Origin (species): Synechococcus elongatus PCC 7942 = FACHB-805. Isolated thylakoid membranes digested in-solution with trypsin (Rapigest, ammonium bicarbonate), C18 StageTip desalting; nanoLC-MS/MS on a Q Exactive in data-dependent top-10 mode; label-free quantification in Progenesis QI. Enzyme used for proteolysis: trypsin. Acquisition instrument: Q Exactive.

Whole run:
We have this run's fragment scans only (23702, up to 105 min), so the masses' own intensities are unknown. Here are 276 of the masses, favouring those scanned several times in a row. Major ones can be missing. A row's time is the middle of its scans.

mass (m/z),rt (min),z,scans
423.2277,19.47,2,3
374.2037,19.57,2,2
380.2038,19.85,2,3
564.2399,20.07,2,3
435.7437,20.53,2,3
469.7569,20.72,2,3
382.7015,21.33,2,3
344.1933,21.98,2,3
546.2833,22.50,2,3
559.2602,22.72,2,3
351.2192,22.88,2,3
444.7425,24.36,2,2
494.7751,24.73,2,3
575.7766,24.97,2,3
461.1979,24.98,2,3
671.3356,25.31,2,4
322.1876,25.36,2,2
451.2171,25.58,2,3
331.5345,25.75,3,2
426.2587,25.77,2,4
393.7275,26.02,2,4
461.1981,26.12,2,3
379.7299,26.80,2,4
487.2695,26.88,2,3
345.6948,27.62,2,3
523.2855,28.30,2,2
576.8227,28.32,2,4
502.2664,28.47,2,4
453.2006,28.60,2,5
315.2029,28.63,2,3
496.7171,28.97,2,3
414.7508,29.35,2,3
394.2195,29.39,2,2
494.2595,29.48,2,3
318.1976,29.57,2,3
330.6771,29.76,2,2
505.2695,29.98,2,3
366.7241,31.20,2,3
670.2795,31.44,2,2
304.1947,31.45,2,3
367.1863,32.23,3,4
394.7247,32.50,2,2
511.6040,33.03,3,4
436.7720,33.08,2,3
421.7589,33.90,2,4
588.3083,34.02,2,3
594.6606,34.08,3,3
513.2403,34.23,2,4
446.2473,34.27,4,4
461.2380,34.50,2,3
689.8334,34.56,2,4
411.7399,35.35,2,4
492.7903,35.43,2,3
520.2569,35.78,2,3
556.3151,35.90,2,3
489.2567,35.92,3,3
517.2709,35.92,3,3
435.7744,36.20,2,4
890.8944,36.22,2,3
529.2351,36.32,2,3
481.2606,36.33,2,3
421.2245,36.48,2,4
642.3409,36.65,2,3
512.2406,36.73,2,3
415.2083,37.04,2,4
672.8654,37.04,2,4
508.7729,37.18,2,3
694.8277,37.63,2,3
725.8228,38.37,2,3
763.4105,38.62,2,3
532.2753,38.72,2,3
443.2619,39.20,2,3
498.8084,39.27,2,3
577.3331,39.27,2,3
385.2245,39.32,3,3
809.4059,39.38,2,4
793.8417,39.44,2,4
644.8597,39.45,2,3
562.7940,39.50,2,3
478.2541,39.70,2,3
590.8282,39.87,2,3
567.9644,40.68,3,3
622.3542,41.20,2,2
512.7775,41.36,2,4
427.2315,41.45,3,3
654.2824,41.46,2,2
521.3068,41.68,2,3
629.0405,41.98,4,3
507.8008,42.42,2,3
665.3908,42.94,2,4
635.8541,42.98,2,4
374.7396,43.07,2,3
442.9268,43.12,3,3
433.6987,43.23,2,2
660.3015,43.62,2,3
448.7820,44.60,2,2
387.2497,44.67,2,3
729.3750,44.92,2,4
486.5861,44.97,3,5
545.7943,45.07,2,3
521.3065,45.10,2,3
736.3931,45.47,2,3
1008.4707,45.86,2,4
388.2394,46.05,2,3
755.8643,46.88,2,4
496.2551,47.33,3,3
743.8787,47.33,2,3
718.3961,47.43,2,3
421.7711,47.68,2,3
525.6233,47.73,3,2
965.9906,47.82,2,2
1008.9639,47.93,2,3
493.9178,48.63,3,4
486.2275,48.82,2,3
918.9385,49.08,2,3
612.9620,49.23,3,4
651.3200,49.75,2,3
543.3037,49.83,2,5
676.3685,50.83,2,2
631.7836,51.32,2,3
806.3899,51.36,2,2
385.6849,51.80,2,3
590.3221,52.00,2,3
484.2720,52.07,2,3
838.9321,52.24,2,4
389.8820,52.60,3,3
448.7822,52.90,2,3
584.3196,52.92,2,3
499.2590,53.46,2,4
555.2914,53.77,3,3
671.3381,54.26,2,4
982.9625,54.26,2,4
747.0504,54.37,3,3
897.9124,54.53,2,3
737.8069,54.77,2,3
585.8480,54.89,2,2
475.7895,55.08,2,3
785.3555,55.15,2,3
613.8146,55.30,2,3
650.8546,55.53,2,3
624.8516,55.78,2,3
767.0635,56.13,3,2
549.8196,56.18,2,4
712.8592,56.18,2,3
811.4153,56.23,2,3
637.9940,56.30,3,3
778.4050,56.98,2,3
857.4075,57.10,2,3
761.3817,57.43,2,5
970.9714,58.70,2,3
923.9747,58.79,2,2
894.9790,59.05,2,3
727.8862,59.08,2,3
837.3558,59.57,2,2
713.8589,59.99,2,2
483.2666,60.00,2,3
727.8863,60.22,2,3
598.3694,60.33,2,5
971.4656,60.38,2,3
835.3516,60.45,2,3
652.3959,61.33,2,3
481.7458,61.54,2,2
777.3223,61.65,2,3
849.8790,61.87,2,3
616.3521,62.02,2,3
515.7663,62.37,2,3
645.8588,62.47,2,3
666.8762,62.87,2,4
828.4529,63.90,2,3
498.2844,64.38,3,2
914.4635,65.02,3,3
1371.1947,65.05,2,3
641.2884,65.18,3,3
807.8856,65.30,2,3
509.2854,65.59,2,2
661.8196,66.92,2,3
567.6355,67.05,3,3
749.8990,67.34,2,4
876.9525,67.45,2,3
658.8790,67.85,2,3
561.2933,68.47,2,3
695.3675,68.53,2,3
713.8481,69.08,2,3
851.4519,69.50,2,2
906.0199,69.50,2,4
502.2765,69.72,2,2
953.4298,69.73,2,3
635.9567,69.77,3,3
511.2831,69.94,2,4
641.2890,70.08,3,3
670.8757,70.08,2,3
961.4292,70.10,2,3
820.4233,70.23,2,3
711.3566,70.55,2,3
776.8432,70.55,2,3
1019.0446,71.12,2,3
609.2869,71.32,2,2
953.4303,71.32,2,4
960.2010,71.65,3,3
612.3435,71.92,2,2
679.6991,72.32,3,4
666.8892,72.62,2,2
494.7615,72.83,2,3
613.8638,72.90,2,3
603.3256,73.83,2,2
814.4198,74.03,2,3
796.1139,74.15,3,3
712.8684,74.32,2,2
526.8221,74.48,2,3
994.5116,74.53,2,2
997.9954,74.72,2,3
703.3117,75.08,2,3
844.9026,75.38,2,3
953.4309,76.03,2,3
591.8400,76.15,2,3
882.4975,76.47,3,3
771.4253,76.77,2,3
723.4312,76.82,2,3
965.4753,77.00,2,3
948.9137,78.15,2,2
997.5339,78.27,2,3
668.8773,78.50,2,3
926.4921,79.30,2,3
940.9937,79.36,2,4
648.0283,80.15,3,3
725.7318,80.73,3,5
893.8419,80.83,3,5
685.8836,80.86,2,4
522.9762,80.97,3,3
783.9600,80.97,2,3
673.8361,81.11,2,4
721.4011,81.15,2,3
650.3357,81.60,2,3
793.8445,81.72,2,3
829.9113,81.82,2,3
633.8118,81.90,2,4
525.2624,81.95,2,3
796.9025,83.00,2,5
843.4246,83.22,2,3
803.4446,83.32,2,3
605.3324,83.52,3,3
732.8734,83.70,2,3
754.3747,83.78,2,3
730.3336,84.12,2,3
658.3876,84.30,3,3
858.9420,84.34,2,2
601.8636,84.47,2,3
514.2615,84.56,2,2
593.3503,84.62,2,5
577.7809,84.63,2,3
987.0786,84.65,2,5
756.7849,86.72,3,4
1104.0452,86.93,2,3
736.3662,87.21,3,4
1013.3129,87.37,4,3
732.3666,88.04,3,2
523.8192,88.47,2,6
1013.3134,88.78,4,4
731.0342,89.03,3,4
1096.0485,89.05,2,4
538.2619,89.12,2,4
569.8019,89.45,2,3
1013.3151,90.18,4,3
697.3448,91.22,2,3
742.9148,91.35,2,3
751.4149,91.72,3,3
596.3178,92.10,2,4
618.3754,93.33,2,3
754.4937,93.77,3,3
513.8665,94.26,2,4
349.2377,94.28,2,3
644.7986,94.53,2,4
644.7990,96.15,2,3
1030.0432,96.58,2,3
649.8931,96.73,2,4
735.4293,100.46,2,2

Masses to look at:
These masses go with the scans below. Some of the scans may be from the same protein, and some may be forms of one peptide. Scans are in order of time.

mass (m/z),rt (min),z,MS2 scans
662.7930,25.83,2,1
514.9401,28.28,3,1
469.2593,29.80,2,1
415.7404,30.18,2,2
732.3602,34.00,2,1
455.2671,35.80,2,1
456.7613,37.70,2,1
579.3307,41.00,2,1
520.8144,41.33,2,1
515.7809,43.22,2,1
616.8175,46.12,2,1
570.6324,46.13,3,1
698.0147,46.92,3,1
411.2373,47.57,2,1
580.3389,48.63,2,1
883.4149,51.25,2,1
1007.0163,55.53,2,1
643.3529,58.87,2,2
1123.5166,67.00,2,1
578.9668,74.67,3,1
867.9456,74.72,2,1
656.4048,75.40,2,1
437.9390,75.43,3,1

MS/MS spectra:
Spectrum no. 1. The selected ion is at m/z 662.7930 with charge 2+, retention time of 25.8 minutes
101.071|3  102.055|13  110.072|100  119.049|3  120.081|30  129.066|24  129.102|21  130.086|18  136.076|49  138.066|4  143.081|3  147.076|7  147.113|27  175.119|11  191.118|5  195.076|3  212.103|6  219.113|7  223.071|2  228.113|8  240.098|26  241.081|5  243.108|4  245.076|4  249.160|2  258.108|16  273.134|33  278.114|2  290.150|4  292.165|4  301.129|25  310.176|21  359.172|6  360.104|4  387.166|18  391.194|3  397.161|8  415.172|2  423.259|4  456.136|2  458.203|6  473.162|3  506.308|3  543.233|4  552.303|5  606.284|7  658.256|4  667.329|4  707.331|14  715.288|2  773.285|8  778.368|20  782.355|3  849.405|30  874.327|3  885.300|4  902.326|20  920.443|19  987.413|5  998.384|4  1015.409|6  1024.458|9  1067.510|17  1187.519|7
Fragment matches: y1+ +K (147.113) | y2+ +Y (310.176) | y3+ +L (423.259) | y4+ +E (552.303) | y5+ +D (667.329) | y6+ +D (782.355) | y8+ +NQ (1024.458) | y9+ +Y (1187.519) | b2+ +HY (301.129) | b3+ +N (415.172) | b4+ +Q (543.233) | b5+ +D (658.256) | b6+ +D (773.285) | b7+ +E (902.326) | b8+ +L (1015.409) | y1-H2O+ (129.102) | y1-NH3+ (130.086) | y2-H2O+ (292.165) | b3-H2O+ (397.161) | b7-NH3+ (885.300) | b8-NH3+ (998.384) | a2+ (273.134) | a7+ (874.327) | a8+ (987.413) | NQ internal (243.108) | DE internal (245.076) | YN internal (278.114) | DDE internal (360.104) | NQDD internal (473.162) | Q immonium (101.071) | E immonium (102.055) | H immonium (110.072) | Y immonium (136.076)
Possible identities:
* HYNQDDELYK (0.99)
Protein: Iron transport system substrate-binding protein (Synpcc7942_1409, Q31ND0)

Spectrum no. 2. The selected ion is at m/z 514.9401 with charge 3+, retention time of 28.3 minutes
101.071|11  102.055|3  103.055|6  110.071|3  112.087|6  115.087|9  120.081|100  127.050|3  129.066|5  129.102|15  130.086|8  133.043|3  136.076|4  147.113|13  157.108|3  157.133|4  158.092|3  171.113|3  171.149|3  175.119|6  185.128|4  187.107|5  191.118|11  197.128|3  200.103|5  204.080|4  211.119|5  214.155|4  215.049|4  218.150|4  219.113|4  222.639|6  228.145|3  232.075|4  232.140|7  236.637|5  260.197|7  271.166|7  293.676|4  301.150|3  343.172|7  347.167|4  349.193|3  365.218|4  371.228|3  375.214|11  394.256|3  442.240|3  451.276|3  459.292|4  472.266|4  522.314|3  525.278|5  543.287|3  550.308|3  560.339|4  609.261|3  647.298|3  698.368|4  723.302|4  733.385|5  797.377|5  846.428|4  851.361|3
Fragment matches: y1+ +K (147.113) | y2+ +I (260.197) | y4+ +AQ (459.292) | y5+ +T (560.339) | y8+ +GND (846.428) | y12+++ (442.240) | y13++ +A (698.368) | b2+ +FA (219.113) | b3+ +R (375.214) | b4+ +P (472.266) | b4++ (236.637) | b6++ +PQ (349.193) | y1-H2O+ (129.102) | y1-NH3+ (130.086) | y3-NH3+ (371.228) | a2+ (191.118) | AQ internal (200.103) | AR internal (228.145) | TAQ internal (301.150) | PPQGND internal (609.261) | Q immonium (101.071) | R-NH3 immonium (112.087) | F immonium (120.081)
Possible identities:
* FARPPQGNDTAQIK (0.99)
Protein: Iron transport system substrate-binding protein (Synpcc7942_1409, Q31ND0)

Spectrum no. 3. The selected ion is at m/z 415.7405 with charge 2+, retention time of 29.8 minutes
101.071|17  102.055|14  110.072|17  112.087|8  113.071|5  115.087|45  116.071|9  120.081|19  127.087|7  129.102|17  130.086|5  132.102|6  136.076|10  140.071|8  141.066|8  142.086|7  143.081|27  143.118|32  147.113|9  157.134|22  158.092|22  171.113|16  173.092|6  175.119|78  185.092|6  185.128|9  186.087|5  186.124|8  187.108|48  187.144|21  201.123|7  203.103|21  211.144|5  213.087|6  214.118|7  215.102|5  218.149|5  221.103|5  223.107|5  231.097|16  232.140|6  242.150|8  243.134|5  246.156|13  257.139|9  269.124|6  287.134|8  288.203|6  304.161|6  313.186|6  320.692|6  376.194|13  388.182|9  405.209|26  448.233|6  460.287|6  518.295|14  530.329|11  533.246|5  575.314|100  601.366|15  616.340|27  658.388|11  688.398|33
Fragment matches: y1+ +R (175.119) | y2+ +E (304.161) | y3+ +T (405.209) | y4+ +I (518.295) | y5+ +G (575.314) | y6+ +L (688.398) | b2+ +AA (143.081) | b4+ +LG (313.186) | y1-NH3+ (158.092) | y2-NH3+ (287.134) | y3-NH3+ (388.182) | a2+ (115.087) | ALG internal (242.150) | E immonium (102.055) | R-NH3 immonium (112.087)
Possible identities:
* AALGITER (0.99)
Protein: Diadenylate cyclase (dacA, Q31RM4)

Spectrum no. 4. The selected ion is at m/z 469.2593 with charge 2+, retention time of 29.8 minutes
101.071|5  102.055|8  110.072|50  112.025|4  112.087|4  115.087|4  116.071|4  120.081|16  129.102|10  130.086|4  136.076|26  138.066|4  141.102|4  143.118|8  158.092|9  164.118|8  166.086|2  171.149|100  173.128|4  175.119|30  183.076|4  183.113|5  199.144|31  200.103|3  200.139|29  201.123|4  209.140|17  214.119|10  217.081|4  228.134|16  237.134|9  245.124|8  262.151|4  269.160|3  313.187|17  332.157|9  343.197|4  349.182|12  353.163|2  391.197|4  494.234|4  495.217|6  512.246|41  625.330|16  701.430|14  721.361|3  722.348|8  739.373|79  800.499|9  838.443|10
Fragment matches: y1+ +R (175.119) | y2+ +S (262.151) | y3+ +S (349.182) | y4+ +Y (512.246) | y5+ +I (625.330) | y6+ +N (739.373) | y7+ +V (838.443) | b2+ +VV (199.144) | b3+ +N (313.187) | y1-NH3+ (158.092) | y2-NH3+ (245.124) | y3-NH3+ (332.157) | y4-H2O+ (494.234) | y4-NH3+ (495.217) | y6-H2O+ (721.361) | y6-NH3+ (722.348) | a2+ (171.149) | NI-CO internal (200.139) | VN internal (214.119) | NI internal (228.134) | NIY internal (391.197) | R-NH3 immonium (112.087) | Y immonium (136.076)
Possible identities:
* VVNIYSSR (0.99)
Protein: Iron transport system substrate-binding protein (Synpcc7942_1409, Q31ND0)

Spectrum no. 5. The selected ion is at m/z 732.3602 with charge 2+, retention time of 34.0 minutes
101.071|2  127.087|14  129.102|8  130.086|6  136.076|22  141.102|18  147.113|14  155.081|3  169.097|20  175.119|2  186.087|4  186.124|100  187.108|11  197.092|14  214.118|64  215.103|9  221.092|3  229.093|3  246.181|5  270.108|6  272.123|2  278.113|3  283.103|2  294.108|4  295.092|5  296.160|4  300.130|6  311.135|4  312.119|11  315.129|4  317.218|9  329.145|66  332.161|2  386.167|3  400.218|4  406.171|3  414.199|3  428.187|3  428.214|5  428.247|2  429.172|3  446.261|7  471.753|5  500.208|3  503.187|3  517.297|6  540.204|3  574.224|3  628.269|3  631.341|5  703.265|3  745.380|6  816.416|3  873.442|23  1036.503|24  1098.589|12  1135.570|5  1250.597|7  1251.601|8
Fragment matches: y1+ +K (147.113) | y2+ +V (246.181) | y3+ +A (317.218) | y4+ +E (446.261) | y5+ +A (517.297) | y6+ +N (631.341) | y7+ +N (745.380) | y8+ +A (816.416) | y9+ +G (873.442) | y10+ +Y (1036.503) | y11+ +V (1135.570) | y12+ +D (1250.597) | b2+ +NV (214.118) | b3+ +D (329.145) | b4+ +V (428.214) | y1-H2O+ (129.102) | y1-NH3+ (130.086) | y4-H2O+ (428.247) | b2-NH3+ (197.092) | b3-H2O+ (311.135) | b3-NH3+ (312.119) | a2+ (186.124) | a4+ (400.218) | AN internal (186.087) | VD-CO internal (187.108) | VD internal (215.103) | YG internal (221.092) | NN internal (229.093) | AEA internal (272.123) | ANN internal (300.130) | NAE internal (315.129) | NAEA internal (386.167) | YGAN internal (406.171) | NNAE internal (429.172) | Y immonium (136.076) | y12+ 13C (1251.601)
Possible identities:
* NVDVYGANNAEAVK (0.99)
Protein: Iron transport system substrate-binding protein (Synpcc7942_1409, Q31ND0)

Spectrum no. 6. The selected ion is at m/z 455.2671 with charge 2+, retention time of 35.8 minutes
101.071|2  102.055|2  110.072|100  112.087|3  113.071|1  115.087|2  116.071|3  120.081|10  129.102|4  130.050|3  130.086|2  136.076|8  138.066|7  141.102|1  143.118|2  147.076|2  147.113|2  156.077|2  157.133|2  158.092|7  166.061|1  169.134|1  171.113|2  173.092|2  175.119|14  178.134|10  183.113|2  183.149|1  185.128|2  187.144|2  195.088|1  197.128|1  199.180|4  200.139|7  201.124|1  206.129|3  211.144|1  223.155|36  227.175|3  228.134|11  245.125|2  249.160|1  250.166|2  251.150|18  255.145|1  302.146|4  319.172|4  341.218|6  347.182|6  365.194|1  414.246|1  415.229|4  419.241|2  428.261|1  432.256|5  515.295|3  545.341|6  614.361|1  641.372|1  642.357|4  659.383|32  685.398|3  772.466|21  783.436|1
Fragment matches: y1+ +R (175.119) | y3+ +GS (319.172) | y4+ +L (432.256) | y5+ +L (545.341) | y6+ +N (659.383) | y7+ +L (772.466) | b2+ +HL (251.150) | b3+ +N (365.194) | y1-NH3+ (158.092) | y2-NH3+ (245.125) | y3-NH3+ (302.146) | y4-H2O+ (414.246) | y4-NH3+ (415.229) | y6-H2O+ (641.372) | y6-NH3+ (642.357) | b3-H2O+ (347.182) | a2+ (223.155) | LG-CO internal (143.118) | LG internal (171.113) | LL-CO internal (199.180) | LN-CO internal (200.139) | LL internal (227.175) | LN internal (228.134) | LNL internal (341.218) | H immonium (110.072) | R-NH3 immonium (112.087)
Possible identities:
* HLNLLGSR (0.99)
Protein: Diadenylate cyclase (dacA, Q31RM4)

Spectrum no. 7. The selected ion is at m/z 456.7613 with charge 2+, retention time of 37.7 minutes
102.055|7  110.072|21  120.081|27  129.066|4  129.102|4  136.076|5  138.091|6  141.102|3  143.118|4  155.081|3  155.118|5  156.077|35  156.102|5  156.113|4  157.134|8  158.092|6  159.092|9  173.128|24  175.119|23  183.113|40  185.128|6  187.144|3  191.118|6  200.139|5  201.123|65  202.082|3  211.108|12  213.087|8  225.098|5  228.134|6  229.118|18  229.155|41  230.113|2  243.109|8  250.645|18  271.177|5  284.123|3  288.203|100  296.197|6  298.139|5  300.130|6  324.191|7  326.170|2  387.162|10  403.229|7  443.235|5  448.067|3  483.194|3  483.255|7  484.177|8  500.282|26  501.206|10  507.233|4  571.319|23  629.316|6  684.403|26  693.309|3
Fragment matches: y1+ +R (175.119) | y2+ +L (288.203) | y3+ +D (403.229) | y4+ +P (500.282) | y4++ (250.645) | y5+ +A (571.319) | y6+ +I (684.403) | b2+ +EV (229.118) | y1-NH3+ (158.092) | y2-NH3+ (271.177) | y4-NH3+ (483.255) | b2-H2O+ (211.108) | b3-H2O+ (324.191) | a1+ (102.055) | a2+ (201.123) | IA-CO internal (157.134) | IA internal (185.128) | PD internal (213.087) | APD internal (284.123) | PDL internal (326.170)
Possible identities:
* EVIAPDLR (0.98)
Protein: Diadenylate cyclase (dacA, Q31RM4)

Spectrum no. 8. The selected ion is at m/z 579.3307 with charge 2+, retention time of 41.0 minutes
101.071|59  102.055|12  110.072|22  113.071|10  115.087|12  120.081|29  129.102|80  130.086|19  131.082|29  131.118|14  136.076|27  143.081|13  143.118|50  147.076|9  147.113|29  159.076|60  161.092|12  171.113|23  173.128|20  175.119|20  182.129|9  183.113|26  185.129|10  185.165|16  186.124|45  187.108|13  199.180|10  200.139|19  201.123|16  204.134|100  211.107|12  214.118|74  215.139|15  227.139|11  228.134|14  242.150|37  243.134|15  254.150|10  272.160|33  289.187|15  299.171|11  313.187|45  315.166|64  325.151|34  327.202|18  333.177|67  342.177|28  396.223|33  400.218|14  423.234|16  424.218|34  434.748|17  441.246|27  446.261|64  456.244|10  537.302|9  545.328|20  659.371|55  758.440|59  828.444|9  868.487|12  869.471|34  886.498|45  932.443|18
Fragment matches: y1+ +K (147.113) | y2+ +G (204.134) | y3+ +E (333.177) | y4+ +I (446.261) | y5+ +V (545.328) | y6+ +N (659.371) | y7+ +V (758.440) | y8+ +Q (886.498) | b2+ +TG (159.076) | b3+ +I (272.160) | b4+ +Q (400.218) | y1-H2O+ (129.102) | y1-NH3+ (130.086) | y2-H2O+ (186.124) | y2-NH3+ (187.108) | y3-H2O+ (315.166) | y8-H2O+ (868.487) | y8-NH3+ (869.471) | y8-H2O++ (434.748) | b3-H2O+ (254.150) | a2+ (131.082) | GI-CO internal (143.118) | GI internal (171.113) | QV-CO internal (200.139) | VN internal (214.118) | IE-CO internal (215.139) | QV internal (228.134) | IQ internal (242.150) | IE internal (243.134) | GIQ internal (299.171) | VNV internal (313.187) | NVI internal (327.202) | QVN internal (342.177) | QVNV internal (441.246) | NVIE internal (456.244) | Q immonium (101.071) | E immonium (102.055)
Possible identities:
* TGIQVNVIEGK (0.99)
Protein: Iron transport system substrate-binding protein (Synpcc7942_1409, Q31ND0)

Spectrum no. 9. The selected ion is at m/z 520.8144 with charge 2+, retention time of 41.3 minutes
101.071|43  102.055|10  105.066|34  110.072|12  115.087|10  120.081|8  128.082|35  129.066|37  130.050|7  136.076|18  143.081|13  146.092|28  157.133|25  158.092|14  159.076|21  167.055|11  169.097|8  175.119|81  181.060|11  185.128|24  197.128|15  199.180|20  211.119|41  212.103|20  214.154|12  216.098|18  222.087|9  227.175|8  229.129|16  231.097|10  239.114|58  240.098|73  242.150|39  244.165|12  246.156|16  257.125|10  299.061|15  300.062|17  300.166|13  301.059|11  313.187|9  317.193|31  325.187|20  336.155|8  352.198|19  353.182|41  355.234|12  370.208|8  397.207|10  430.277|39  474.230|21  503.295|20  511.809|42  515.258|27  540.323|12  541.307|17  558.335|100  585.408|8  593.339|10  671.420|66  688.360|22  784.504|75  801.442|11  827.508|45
Fragment matches: y1+ +R (175.119) | y2+ +A (246.156) | y3+ +A (317.193) | y4+ +L (430.277) | y5+ +Q (558.335) | y6+ +I (671.420) | y7+ +L (784.504) | b2+ +QQ (257.125) | b3+ +L (370.208) | y1-NH3+ (158.092) | y3-NH3+ (300.166) | y5-NH3+ (541.307) | b2-H2O+ (239.114) | b2-NH3+ (240.098) | b3-H2O+ (352.198) | b3-NH3+ (353.182) | b5-H2O+ (593.339) | a1+ (101.071) | a2+ (229.129) | parent-H2O++ (511.809) | AA-CO internal (115.087) | AA internal (143.081) | LA-CO internal (157.133) | LA internal (185.128) | LI-CO internal (199.180) | QL-CO internal (214.154) | LI internal (227.175) | QL internal (242.150) | QLA internal (313.187) | QLI internal (355.234)
Possible identities:
* QQLIQLAAR (0.99)
Protein: Response regulator receiver modulated diguanylate cyclase (Synpcc7942_0151, Q31RY6)

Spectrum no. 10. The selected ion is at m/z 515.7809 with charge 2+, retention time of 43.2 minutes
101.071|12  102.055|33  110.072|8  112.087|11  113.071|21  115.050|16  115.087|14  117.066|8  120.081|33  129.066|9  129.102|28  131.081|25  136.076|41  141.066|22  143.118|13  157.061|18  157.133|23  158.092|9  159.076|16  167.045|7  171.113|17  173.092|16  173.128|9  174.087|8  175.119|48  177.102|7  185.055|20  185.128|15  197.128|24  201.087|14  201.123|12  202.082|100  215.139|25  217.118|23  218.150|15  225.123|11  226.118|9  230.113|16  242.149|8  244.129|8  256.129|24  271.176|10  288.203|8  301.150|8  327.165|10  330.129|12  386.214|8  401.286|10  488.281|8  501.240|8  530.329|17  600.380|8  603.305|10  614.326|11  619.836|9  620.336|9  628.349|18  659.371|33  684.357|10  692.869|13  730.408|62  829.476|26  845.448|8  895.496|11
Fragment matches: y1+ +R (175.119) | y4+ +LIE (530.329) | y5+ +E (659.371) | y6+ +A (730.408) | b3+ +GKD (301.150) | y1-NH3+ (158.092) | E immonium (102.055) | R-NH3 immonium (112.087)
Possible identities:
* GKDAELIER (0.98)
Protein: Iron transport system substrate-binding protein (Synpcc7942_1409, Q31ND0)

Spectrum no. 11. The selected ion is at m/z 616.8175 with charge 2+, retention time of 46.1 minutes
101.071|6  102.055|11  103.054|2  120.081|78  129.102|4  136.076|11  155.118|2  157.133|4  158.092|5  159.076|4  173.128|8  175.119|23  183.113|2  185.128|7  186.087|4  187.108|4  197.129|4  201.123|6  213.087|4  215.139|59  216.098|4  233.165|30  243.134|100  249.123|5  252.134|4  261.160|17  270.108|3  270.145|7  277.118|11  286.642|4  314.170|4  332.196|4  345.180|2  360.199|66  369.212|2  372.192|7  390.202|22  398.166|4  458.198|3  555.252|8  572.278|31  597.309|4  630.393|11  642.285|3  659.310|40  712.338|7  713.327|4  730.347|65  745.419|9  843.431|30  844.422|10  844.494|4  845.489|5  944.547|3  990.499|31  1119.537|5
Fragment matches: y1+ +R (175.119) | y3+ +GQ (360.199) | y5+ +PD (572.278) | y5++ (286.642) | y6+ +S (659.310) | y7+ +A (730.347) | y8+ +L (843.431) | y9+ +F (990.499) | y10+ +E (1119.537) | b2+ +LE (243.134) | b3+ +F (390.202) | y1-NH3+ (158.092) | y4-NH3+ (458.198) | y5-NH3+ (555.252) | y6-NH3+ (642.285) | y7-H2O+ (712.338) | y7-NH3+ (713.327) | b3-H2O+ (372.192) | a2+ (215.139) | LA-CO internal (157.133) | AS internal (159.076) | LA internal (185.128) | GQ internal (186.087) | PD internal (213.087) | FL-CO internal (233.165) | EF-CO internal (249.123) | FL internal (261.160) | PDG internal (270.108) | EF internal (277.118) | FLA internal (332.196) | LASP internal (369.212) | PDGQ internal (398.166) | Q immonium (101.071) | E immonium (102.055) | F immonium (120.081)
Possible identities:
* LEFLASPDGQR (0.99)
Protein: Iron transport system substrate-binding protein (Synpcc7942_1409, Q31ND0)

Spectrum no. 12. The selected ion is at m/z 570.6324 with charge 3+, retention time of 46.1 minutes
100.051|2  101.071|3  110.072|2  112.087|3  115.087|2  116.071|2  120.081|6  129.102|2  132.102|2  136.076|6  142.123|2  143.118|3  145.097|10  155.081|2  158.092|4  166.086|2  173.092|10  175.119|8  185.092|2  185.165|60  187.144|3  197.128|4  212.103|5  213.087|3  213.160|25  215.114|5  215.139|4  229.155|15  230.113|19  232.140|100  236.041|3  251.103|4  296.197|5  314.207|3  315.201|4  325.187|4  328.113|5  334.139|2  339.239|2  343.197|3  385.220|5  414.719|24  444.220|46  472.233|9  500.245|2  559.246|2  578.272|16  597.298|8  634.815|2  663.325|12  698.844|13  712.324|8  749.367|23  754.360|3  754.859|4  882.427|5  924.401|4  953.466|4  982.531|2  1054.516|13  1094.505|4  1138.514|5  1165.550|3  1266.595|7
Fragment matches: y1+ +R (175.119) | y2+ +G (232.140) | y4+ +PD (444.220) | y5+ +D (559.246) | y7++ +LR (414.719) | y8++ +D (472.233) | y10++ +PD (578.272) | y11++ +L (634.815) | y12++ +G (663.325) | y13++ +A (698.844) | y14++ +T (749.367) | b2+ +VL (213.160) | b3+ +T (314.207) | y1-NH3+ (158.092) | y2-NH3+ (215.114) | y10-NH3+ (1138.514) | b3-H2O+ (296.197) | a2+ (185.165) | TA-CO internal (145.097) | TA-H2O internal (155.081) | TA internal (173.092) | PD-CO internal (185.092) | LT-CO internal (187.144) | LT-H2O internal (197.128) | TAG-H2O internal (212.103) | PD internal (213.087) | LT internal (215.139) | TAG internal (230.113) | PDD internal (328.113) | LTAG internal (343.197) | DLR internal (385.220) | DDLR internal (500.245) | PDDLR internal (597.298) | PDDLRD internal (712.324) | R-NH3 immonium (112.087)
Possible identities:
* VLTAGLPDDLRDPDGR (0.99)
Protein: Iron transport system substrate-binding protein (Synpcc7942_1409, Q31ND0)

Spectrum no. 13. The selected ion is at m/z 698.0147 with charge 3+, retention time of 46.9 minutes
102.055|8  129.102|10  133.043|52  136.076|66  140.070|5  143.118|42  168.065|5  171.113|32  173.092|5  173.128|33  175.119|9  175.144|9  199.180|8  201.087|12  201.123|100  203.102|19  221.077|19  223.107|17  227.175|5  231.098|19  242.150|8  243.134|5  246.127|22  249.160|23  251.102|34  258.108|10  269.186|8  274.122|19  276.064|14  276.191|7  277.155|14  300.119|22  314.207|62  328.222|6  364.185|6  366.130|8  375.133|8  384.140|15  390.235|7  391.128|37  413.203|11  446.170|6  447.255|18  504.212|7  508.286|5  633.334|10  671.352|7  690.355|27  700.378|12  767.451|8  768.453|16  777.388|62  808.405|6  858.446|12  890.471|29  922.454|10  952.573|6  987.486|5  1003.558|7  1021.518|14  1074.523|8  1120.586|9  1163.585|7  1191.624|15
Fragment matches: y1+ +R (175.119) | y4+ +YVA (508.286) | y5+ +Y (671.352) | y6+ +H (808.405) | y7+ +N (922.454) | y8+ +V (1021.518) | y9+ +V (1120.586) | y10+ +A (1191.624) | b2+ +AV (171.113) | b3+ +A (242.150) | a2+ (143.118) | E immonium (102.055) | C(cam) immonium (133.043) | Y immonium (136.076)
Possible identities:
* AVAEGVC[+57.0215]DVAVVNHYYVAR (0.99)
Protein: Iron transport system substrate-binding protein (Synpcc7942_1409, Q31ND0)

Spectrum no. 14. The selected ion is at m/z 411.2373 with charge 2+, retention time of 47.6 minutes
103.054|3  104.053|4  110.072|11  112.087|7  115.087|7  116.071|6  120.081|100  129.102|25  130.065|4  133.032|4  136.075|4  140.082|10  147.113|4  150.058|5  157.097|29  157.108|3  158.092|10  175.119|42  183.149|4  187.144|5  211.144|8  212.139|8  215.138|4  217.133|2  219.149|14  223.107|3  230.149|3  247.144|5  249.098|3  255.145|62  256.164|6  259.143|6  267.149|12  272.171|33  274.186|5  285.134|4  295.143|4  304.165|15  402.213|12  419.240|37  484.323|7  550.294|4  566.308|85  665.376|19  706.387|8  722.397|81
Fragment matches: y1+ +R (175.119) | y2+ +P (272.171) | y3+ +F (419.240) | y4+ +F (566.308) | y5+ +V (665.376) | y6+ +G (722.397) | b2+ +VG (157.097) | b3+ +V (256.164) | y1-H2O+ (157.108) | y1-NH3+ (158.092) | y2-NH3+ (255.145) | y3-NH3+ (402.213) | a2+ (129.102) | VF-CO internal (219.149) | VF internal (247.144) | FF-CO internal (267.149) | FF internal (295.143) | GVF internal (304.165) | R-NH3 immonium (112.087) | F immonium (120.081)
Possible identities:
* VGVFFPR (0.99)
Protein: Iron transport system substrate-binding protein (Synpcc7942_1409, Q31ND0)

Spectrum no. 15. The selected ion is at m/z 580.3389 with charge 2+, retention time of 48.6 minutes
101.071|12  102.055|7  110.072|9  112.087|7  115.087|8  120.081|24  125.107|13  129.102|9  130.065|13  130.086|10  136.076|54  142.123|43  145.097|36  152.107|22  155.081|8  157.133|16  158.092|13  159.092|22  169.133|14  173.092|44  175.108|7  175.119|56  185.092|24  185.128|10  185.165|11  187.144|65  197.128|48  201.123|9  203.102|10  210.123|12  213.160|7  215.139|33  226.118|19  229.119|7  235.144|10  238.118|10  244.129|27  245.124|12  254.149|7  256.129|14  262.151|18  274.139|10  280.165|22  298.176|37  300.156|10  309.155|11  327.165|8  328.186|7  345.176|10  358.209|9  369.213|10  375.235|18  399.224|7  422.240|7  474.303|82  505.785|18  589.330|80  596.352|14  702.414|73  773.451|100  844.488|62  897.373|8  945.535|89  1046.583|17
Fragment matches: y1+ +R (175.119) | y2+ +S (262.151) | y3+ +L (375.235) | y4+ +V (474.303) | y5+ +D (589.330) | y6+ +I (702.414) | y7+ +A (773.451) | y8+ +A (844.488) | y9+ +T (945.535) | y10+ +T (1046.583) | b2+ +LT (215.139) | y1-NH3+ (158.092) | y2-NH3+ (245.124) | y3-NH3+ (358.209) | b2-H2O+ (197.128) | b3-H2O+ (298.176) | b4-H2O+ (369.213) | a2+ (187.144) | TA-CO internal (145.097) | TA-H2O internal (155.081) | AI-CO internal (157.133) | TA internal (173.092) | TT-CO internal (175.108) | TT-H2O internal (185.092) | AI internal (185.128) | VL-CO internal (185.165) | LS internal (201.123) | TT internal (203.102) | VL internal (213.160) | TAA-H2O internal (226.118) | ID internal (229.119) | TAA internal (244.129) | TTA-H2O internal (256.129) | TTA internal (274.139) | AID internal (300.156) | IDV internal (328.186) | TTAA internal (345.176) | AIDV internal (399.224) | R-NH3 immonium (112.087)
Possible identities:
* LTTAAIDVLSR (0.99)
Protein: Response regulator receiver modulated diguanylate cyclase (Synpcc7942_0151, Q31RY6)

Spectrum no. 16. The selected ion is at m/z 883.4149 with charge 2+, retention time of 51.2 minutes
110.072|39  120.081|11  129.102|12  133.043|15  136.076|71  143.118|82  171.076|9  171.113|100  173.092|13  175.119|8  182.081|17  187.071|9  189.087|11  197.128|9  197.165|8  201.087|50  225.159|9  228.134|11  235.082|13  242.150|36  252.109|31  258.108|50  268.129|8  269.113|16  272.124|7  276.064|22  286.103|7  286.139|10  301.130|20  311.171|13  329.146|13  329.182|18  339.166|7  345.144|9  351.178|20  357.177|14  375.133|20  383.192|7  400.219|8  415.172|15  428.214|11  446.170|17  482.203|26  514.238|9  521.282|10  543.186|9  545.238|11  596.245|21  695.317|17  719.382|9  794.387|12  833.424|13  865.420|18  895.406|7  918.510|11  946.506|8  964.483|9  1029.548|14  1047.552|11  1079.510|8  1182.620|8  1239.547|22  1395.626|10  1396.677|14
Relative to scan 13, the neutral mass is about 326.21 Da lighter. The peaks in common include scan 13's b2+ and b3+. Moved by the same mass: scan 13's y4+ to 182.081 (y1+ here), y5+ to 345.144 (y2+ here), y6+ to 482.203 (y3+ here), y7+ to 596.245 (y4+ here), y8+ to 695.317 (y5+ here).
Fragment matches: y1+ +Y (182.081) | y2+ +Y (345.144) | y3+ +H (482.203) | y4+ +N (596.245) | y5+ +V (695.317) | y6+ +V (794.387) | y7+ +A (865.420) | y8+ +V (964.483) | y9+ +D (1079.510) | y10+ +C[+57.0215] (1239.547) | y12+ +GV (1395.626) | b2+ +AV (171.113) | b3+ +A (242.150) | b5+ +EG (428.214) | a2+ (143.118) | a5+ (400.219) | AE-CO internal (173.092) | EG internal (187.071) | AE internal (201.087) | NH internal (252.109) | AEG internal (258.108) | EGV-H2O internal (268.129) | C[+57.0215]D internal (276.064) | EGV internal (286.139) | HY internal (301.130) | VNH internal (351.178) | VAEG internal (357.177) | VC[+57.0215]D internal (375.133) | NHY internal (415.172) | EGVC[+57.0215] internal (446.170) | VNHY internal (514.238) | H immonium (110.072) | C(cam) immonium (133.043) | Y immonium (136.076)
Possible identities:
* AVAEGVC[+57.0215]DVAVVNHYY (0.99)
Protein: Iron transport system substrate-binding protein (Synpcc7942_1409, Q31ND0)

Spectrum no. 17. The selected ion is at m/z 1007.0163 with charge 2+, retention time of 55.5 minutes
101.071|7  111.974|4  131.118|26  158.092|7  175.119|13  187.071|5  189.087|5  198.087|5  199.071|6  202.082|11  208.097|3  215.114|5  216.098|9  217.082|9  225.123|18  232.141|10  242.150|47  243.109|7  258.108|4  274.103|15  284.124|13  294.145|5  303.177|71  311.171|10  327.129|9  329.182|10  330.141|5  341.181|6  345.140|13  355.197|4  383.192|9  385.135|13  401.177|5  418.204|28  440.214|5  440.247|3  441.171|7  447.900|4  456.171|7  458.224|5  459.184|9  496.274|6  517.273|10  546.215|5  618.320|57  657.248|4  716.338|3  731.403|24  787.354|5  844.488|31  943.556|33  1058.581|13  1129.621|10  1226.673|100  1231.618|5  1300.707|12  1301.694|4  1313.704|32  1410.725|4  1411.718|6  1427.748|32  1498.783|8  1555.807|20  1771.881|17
Fragment matches: y1+ +R (175.119) | y2+ +G (232.141) | y3+ +A (303.177) | y4+ +D (418.204) | y5+ +V (517.273) | y6+ +T (618.320) | y7+ +I (731.403) | y8+ +L (844.488) | y9+ +V (943.556) | y10+ +D (1058.581) | y11+ +A (1129.621) | y12+ +P (1226.673) | y13+ +S (1313.704) | y14+ +N (1427.748) | y15+ +A (1498.783) | y16+ +G (1555.807) | y18+ +SE (1771.881) | b2+ +IQ (242.150) | b3+ +S (329.182) | b4+ +E (458.224) | b8+ (787.354) | y1-NH3+ (158.092) | y2-NH3+ (215.114) | y4-NH3+ (401.177) | y14-NH3+ (1410.725) | b2-NH3+ (225.123) | b3-H2O+ (311.171) | b4-H2O+ (440.214) | EG internal (187.071) | SE-CO internal (189.087) | QS-H2O internal (198.087) | SE-H2O internal (199.071) | NS internal (202.082) | QS internal (216.098) | SE internal (217.082) | GAN internal (243.109) | EGA internal (258.108) | SEG internal (274.103) | PAD internal (284.124) | QSE-H2O internal (327.129) | GANS internal (330.141) | QSE internal (345.140) | PADV internal (383.192) | PADVL internal (496.274) | Q immonium (101.071) | y14-NH3+ 13C (1411.718)
Possible identities:
* IQSEGANSPADVLITVDAGR (0.99)
Protein: Iron transport system substrate-binding protein (Synpcc7942_1409, Q31ND0)

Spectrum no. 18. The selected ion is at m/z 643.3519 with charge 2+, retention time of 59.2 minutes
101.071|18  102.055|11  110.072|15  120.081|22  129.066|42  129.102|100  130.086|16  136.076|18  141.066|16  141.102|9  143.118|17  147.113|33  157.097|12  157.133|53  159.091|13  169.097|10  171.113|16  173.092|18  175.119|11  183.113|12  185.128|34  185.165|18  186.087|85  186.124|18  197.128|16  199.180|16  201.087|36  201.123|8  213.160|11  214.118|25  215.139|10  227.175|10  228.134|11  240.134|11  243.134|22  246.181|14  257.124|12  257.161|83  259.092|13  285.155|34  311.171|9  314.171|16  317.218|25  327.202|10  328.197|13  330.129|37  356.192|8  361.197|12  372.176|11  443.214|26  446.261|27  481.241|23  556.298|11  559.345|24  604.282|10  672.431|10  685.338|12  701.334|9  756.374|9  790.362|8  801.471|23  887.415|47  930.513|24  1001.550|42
Fragment matches: y1+ +K (147.113) | y2+ +V (246.181) | y3+ +A (317.218) | y4+ +E (446.261) | y5+ +I (559.345) | y6+ +I (672.431) | y7+ +E (801.471) | y8+ +E (930.513) | y9+ +A (1001.550) | b2+ +AG (129.066) | b3+ +G (186.087) | b4+ +V (285.155) | b5+ +A (356.192) | y1-H2O+ (129.102) | y1-NH3+ (130.086) | a2+ (101.071) | a4+ (257.161) | a5+ (328.197) | GGV internal (214.118) | GVA internal (228.134) | IEA internal (314.171) | AEE internal (330.129) | EEI internal (372.176) | AEEI internal (443.214) | E immonium (102.055)
Possible identities:
* AGGVAEEIIEAVK (0.99)
Protein: Diadenylate cyclase (dacA, Q31RM4)

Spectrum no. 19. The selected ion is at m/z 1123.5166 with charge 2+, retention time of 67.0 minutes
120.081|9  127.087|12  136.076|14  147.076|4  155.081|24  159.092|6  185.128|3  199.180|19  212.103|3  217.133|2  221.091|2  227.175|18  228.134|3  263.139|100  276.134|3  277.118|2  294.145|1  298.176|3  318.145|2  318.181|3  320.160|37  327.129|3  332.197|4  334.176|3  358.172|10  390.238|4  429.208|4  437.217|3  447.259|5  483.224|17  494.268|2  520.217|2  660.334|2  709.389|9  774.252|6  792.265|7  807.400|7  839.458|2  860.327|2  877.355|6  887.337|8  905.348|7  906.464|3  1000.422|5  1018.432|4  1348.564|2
Fragment matches: no assignments
Possible identities: not identified

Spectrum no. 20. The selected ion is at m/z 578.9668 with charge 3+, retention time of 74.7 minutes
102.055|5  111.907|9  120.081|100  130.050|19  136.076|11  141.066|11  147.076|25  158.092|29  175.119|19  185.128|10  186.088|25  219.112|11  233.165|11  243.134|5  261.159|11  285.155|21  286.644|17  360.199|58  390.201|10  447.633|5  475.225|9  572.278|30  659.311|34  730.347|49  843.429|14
Compared with scan 11, this peptide measures about 502.26 Da heavier. Shared peaks include scan 11's y1+, y3+, y5+, y5++, y6+, y7+ and y8+.
Fragment matches: y1+ +R (175.119) | y3+ +GQ (360.199) | y4+ +D (475.225) | y5+ +P (572.278) | y5++ (286.644) | y6+ +S (659.311) | y7+ +A (730.347) | y8+ +L (843.429) | b2+ +NA (186.088) | b3+ +V (285.155) | a2+ (158.092) | LA internal (185.128) | AF internal (219.112) | FL-CO internal (233.165) | LE internal (243.134) | FL internal (261.159) | FLE internal (390.201) | E immonium (102.055) | F immonium (120.081)
Possible identities:
* NAVAFLEFLASPDGQR (0.99)
Protein: Iron transport system substrate-binding protein (Synpcc7942_1409, Q31ND0)

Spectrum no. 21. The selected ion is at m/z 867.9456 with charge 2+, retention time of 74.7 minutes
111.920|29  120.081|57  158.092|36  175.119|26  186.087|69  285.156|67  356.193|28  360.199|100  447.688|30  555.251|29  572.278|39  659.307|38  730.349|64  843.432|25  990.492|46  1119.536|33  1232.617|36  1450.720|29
The same neutral mass as scan 20, at another charge and at about the same time. Shared peaks include scan 20's b2+, b3+, y1+, y3+, y5+, y6+, y7+ and y8+.
Fragment matches: y1+ +R (175.119) | y3+ +GQ (360.199) | y5+ +PD (572.278) | y6+ +S (659.307) | y7+ +A (730.349) | y8+ +L (843.432) | y9+ +F (990.492) | y10+ +E (1119.536) | y11+ +L (1232.617) | y13+ +AF (1450.720) | b2+ +NA (186.087) | b3+ +V (285.156) | b4+ +A (356.193) | y5-NH3+ (555.251) | a2+ (158.092) | F immonium (120.081)
Possible identities:
* NAVAFLEFLASPDGQR (0.99)
Protein: Iron transport system substrate-binding protein (Synpcc7942_1409, Q31ND0)

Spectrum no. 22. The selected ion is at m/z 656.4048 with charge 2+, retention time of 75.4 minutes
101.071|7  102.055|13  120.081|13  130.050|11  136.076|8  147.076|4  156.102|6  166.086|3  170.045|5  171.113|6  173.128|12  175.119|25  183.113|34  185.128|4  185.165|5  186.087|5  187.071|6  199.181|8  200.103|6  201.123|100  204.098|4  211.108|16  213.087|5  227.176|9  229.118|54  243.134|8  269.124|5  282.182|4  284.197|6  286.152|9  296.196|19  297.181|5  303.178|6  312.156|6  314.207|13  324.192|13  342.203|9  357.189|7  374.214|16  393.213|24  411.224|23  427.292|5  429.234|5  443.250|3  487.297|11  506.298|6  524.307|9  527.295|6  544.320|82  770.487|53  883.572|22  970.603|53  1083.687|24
Fragment matches: y1+ +R (175.119) | y2+ +Q (303.178) | y3+ +A (374.214) | y4+ +L (487.297) | y5+ +G (544.320) | y7+ +LL (770.487) | y8+ +L (883.572) | y9+ +S (970.603) | y10+ +L (1083.687) | b2+ +EV (229.118) | b3+ +L (342.203) | b4+ +S (429.234) | y2-NH3+ (286.152) | y3-NH3+ (357.189) | y5-NH3+ (527.295) | b2-H2O+ (211.108) | b3-H2O+ (324.192) | b4-H2O+ (411.224) | b5-H2O+ (524.307) | a1+ (102.055) | a2+ (201.123) | a3+ (314.207) | LG internal (171.113) | LA internal (185.128) | LL-CO internal (199.181) | AQ internal (200.103) | LL internal (227.176) | LLG internal (284.197) | LSLL internal (427.292) | Q immonium (101.071)
Possible identities:
* EVLSLLLGLAQR (0.99)
Protein: Response regulator receiver modulated diguanylate cyclase (Synpcc7942_0151, Q31RY6)

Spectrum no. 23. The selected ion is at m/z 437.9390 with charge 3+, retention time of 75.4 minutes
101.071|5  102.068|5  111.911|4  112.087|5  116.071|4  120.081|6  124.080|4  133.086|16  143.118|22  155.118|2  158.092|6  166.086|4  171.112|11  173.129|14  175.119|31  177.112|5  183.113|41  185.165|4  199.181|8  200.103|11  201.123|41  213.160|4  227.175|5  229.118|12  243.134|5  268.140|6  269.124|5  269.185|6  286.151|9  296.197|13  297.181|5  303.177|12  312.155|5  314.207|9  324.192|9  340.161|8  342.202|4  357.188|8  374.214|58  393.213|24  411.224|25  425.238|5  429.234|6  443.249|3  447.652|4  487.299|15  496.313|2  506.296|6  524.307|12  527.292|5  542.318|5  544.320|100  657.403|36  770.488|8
The same neutral mass as scan 22, in a different charge state and at about the same time. Recurring here: that scan's b3+, b4+, y1+, y2+, y3+, y4+, y5+ and y7+.
Fragment matches: y1+ +R (175.119) | y2+ +Q (303.177) | y3+ +A (374.214) | y4+ +L (487.299) | y5+ +G (544.320) | y6+ +L (657.403) | y7+ +L (770.488) | b2+ +EV (229.118) | b3+ +L (342.202) | b4+ +S (429.234) | b5+ +L (542.318) | y1-NH3+ (158.092) | y2-NH3+ (286.151) | y3-NH3+ (357.188) | y5-NH3+ (527.292) | b3-H2O+ (324.192) | b4-H2O+ (411.224) | b5-H2O+ (524.307) | a2+ (201.123) | a3+ (314.207) | LG-CO internal (143.118) | LG internal (171.112) | VL-CO internal (185.165) | LL-CO internal (199.181) | AQ internal (200.103) | VL internal (213.160) | LL internal (227.175) | Q immonium (101.071) | R-NH3 immonium (112.087)
Possible identities:
* EVLSLLLGLAQR (0.99)
Protein: Response regulator receiver modulated diguanylate cyclase (Synpcc7942_0151, Q31RY6)

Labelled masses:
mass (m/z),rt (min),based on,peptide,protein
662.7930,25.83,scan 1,HYNQDDELYK,Iron transport system substrate-binding protein (Q31ND0)
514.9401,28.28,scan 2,FARPPQGNDTAQIK,Iron transport system substrate-binding protein (Q31ND0)
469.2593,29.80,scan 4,VVNIYSSR,Iron transport system substrate-binding protein (Q31ND0)
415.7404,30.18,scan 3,AALGITER,dacA
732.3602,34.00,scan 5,NVDVYGANNAEAVK,Iron transport system substrate-binding protein (Q31ND0)
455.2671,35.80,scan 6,HLNLLGSR,dacA
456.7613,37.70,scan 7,EVIAPDLR,dacA
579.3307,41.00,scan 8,TGIQVNVIEGK,Iron transport system substrate-binding protein (Q31ND0)
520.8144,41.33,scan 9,QQLIQLAAR,Response regulator receiver modulated diguanylate cyclase (Q31RY6)
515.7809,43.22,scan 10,GKDAELIER,Iron transport system substrate-binding protein (Q31ND0)
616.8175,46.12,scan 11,LEFLASPDGQR,Iron transport system substrate-binding protein (Q31ND0)
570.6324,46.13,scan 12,VLTAGLPDDLRDPDGR,Iron transport system substrate-binding protein (Q31ND0)
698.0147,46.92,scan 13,AVAEGVC[+57.0215]DVAVVNHYYVAR,Iron transport system substrate-binding protein (Q31ND0)
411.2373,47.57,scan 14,VGVFFPR,Iron transport system substrate-binding protein (Q31ND0)
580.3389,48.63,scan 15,LTTAAIDVLSR,Response regulator receiver modulated diguanylate cyclase (Q31RY6)
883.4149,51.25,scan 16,AVAEGVC[+57.0215]DVAVVNHYY,Iron transport system substrate-binding protein (Q31ND0)
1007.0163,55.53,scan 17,IQSEGANSPADVLITVDAGR,Iron transport system substrate-binding protein (Q31ND0)
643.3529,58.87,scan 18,AGGVAEEIIEAVK,dacA
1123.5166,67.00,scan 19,not assigned,-
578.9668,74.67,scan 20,NAVAFLEFLASPDGQR,Iron transport system substrate-binding protein (Q31ND0)
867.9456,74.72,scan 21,NAVAFLEFLASPDGQR,Iron transport system substrate-binding protein (Q31ND0)
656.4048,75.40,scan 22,EVLSLLLGLAQR,Response regulator receiver modulated diguanylate cyclase (Q31RY6)
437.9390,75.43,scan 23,EVLSLLLGLAQR,Response regulator receiver modulated diguanylate cyclase (Q31RY6)

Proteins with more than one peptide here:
- Scans 1, 2, 4, 5, 8, 10, 11, 12, 13, 14, 16, 17, 20 and 21: 13 peptides of Iron transport system substrate-binding protein (Synpcc7942_1409, Q31ND0). These scans cover residues 30-47, 53-90, 107-122, 197-229, 245-251, 271-286 and 319-332 of its 340 residues.
- Scans 3, 6, 7 and 18: 4 peptides of Diadenylate cyclase (dacA, Q31RM4). These scans cover residues 119-131, 217-224, 272-279 and 295-302 of its 306 residues.
- Scans 9, 15, 22 and 23: 3 peptides of Response regulator receiver modulated diguanylate cyclase (Synpcc7942_0151, Q31RY6). These scans cover residues 636-647, 675-683 and 760-770 of its 796 residues.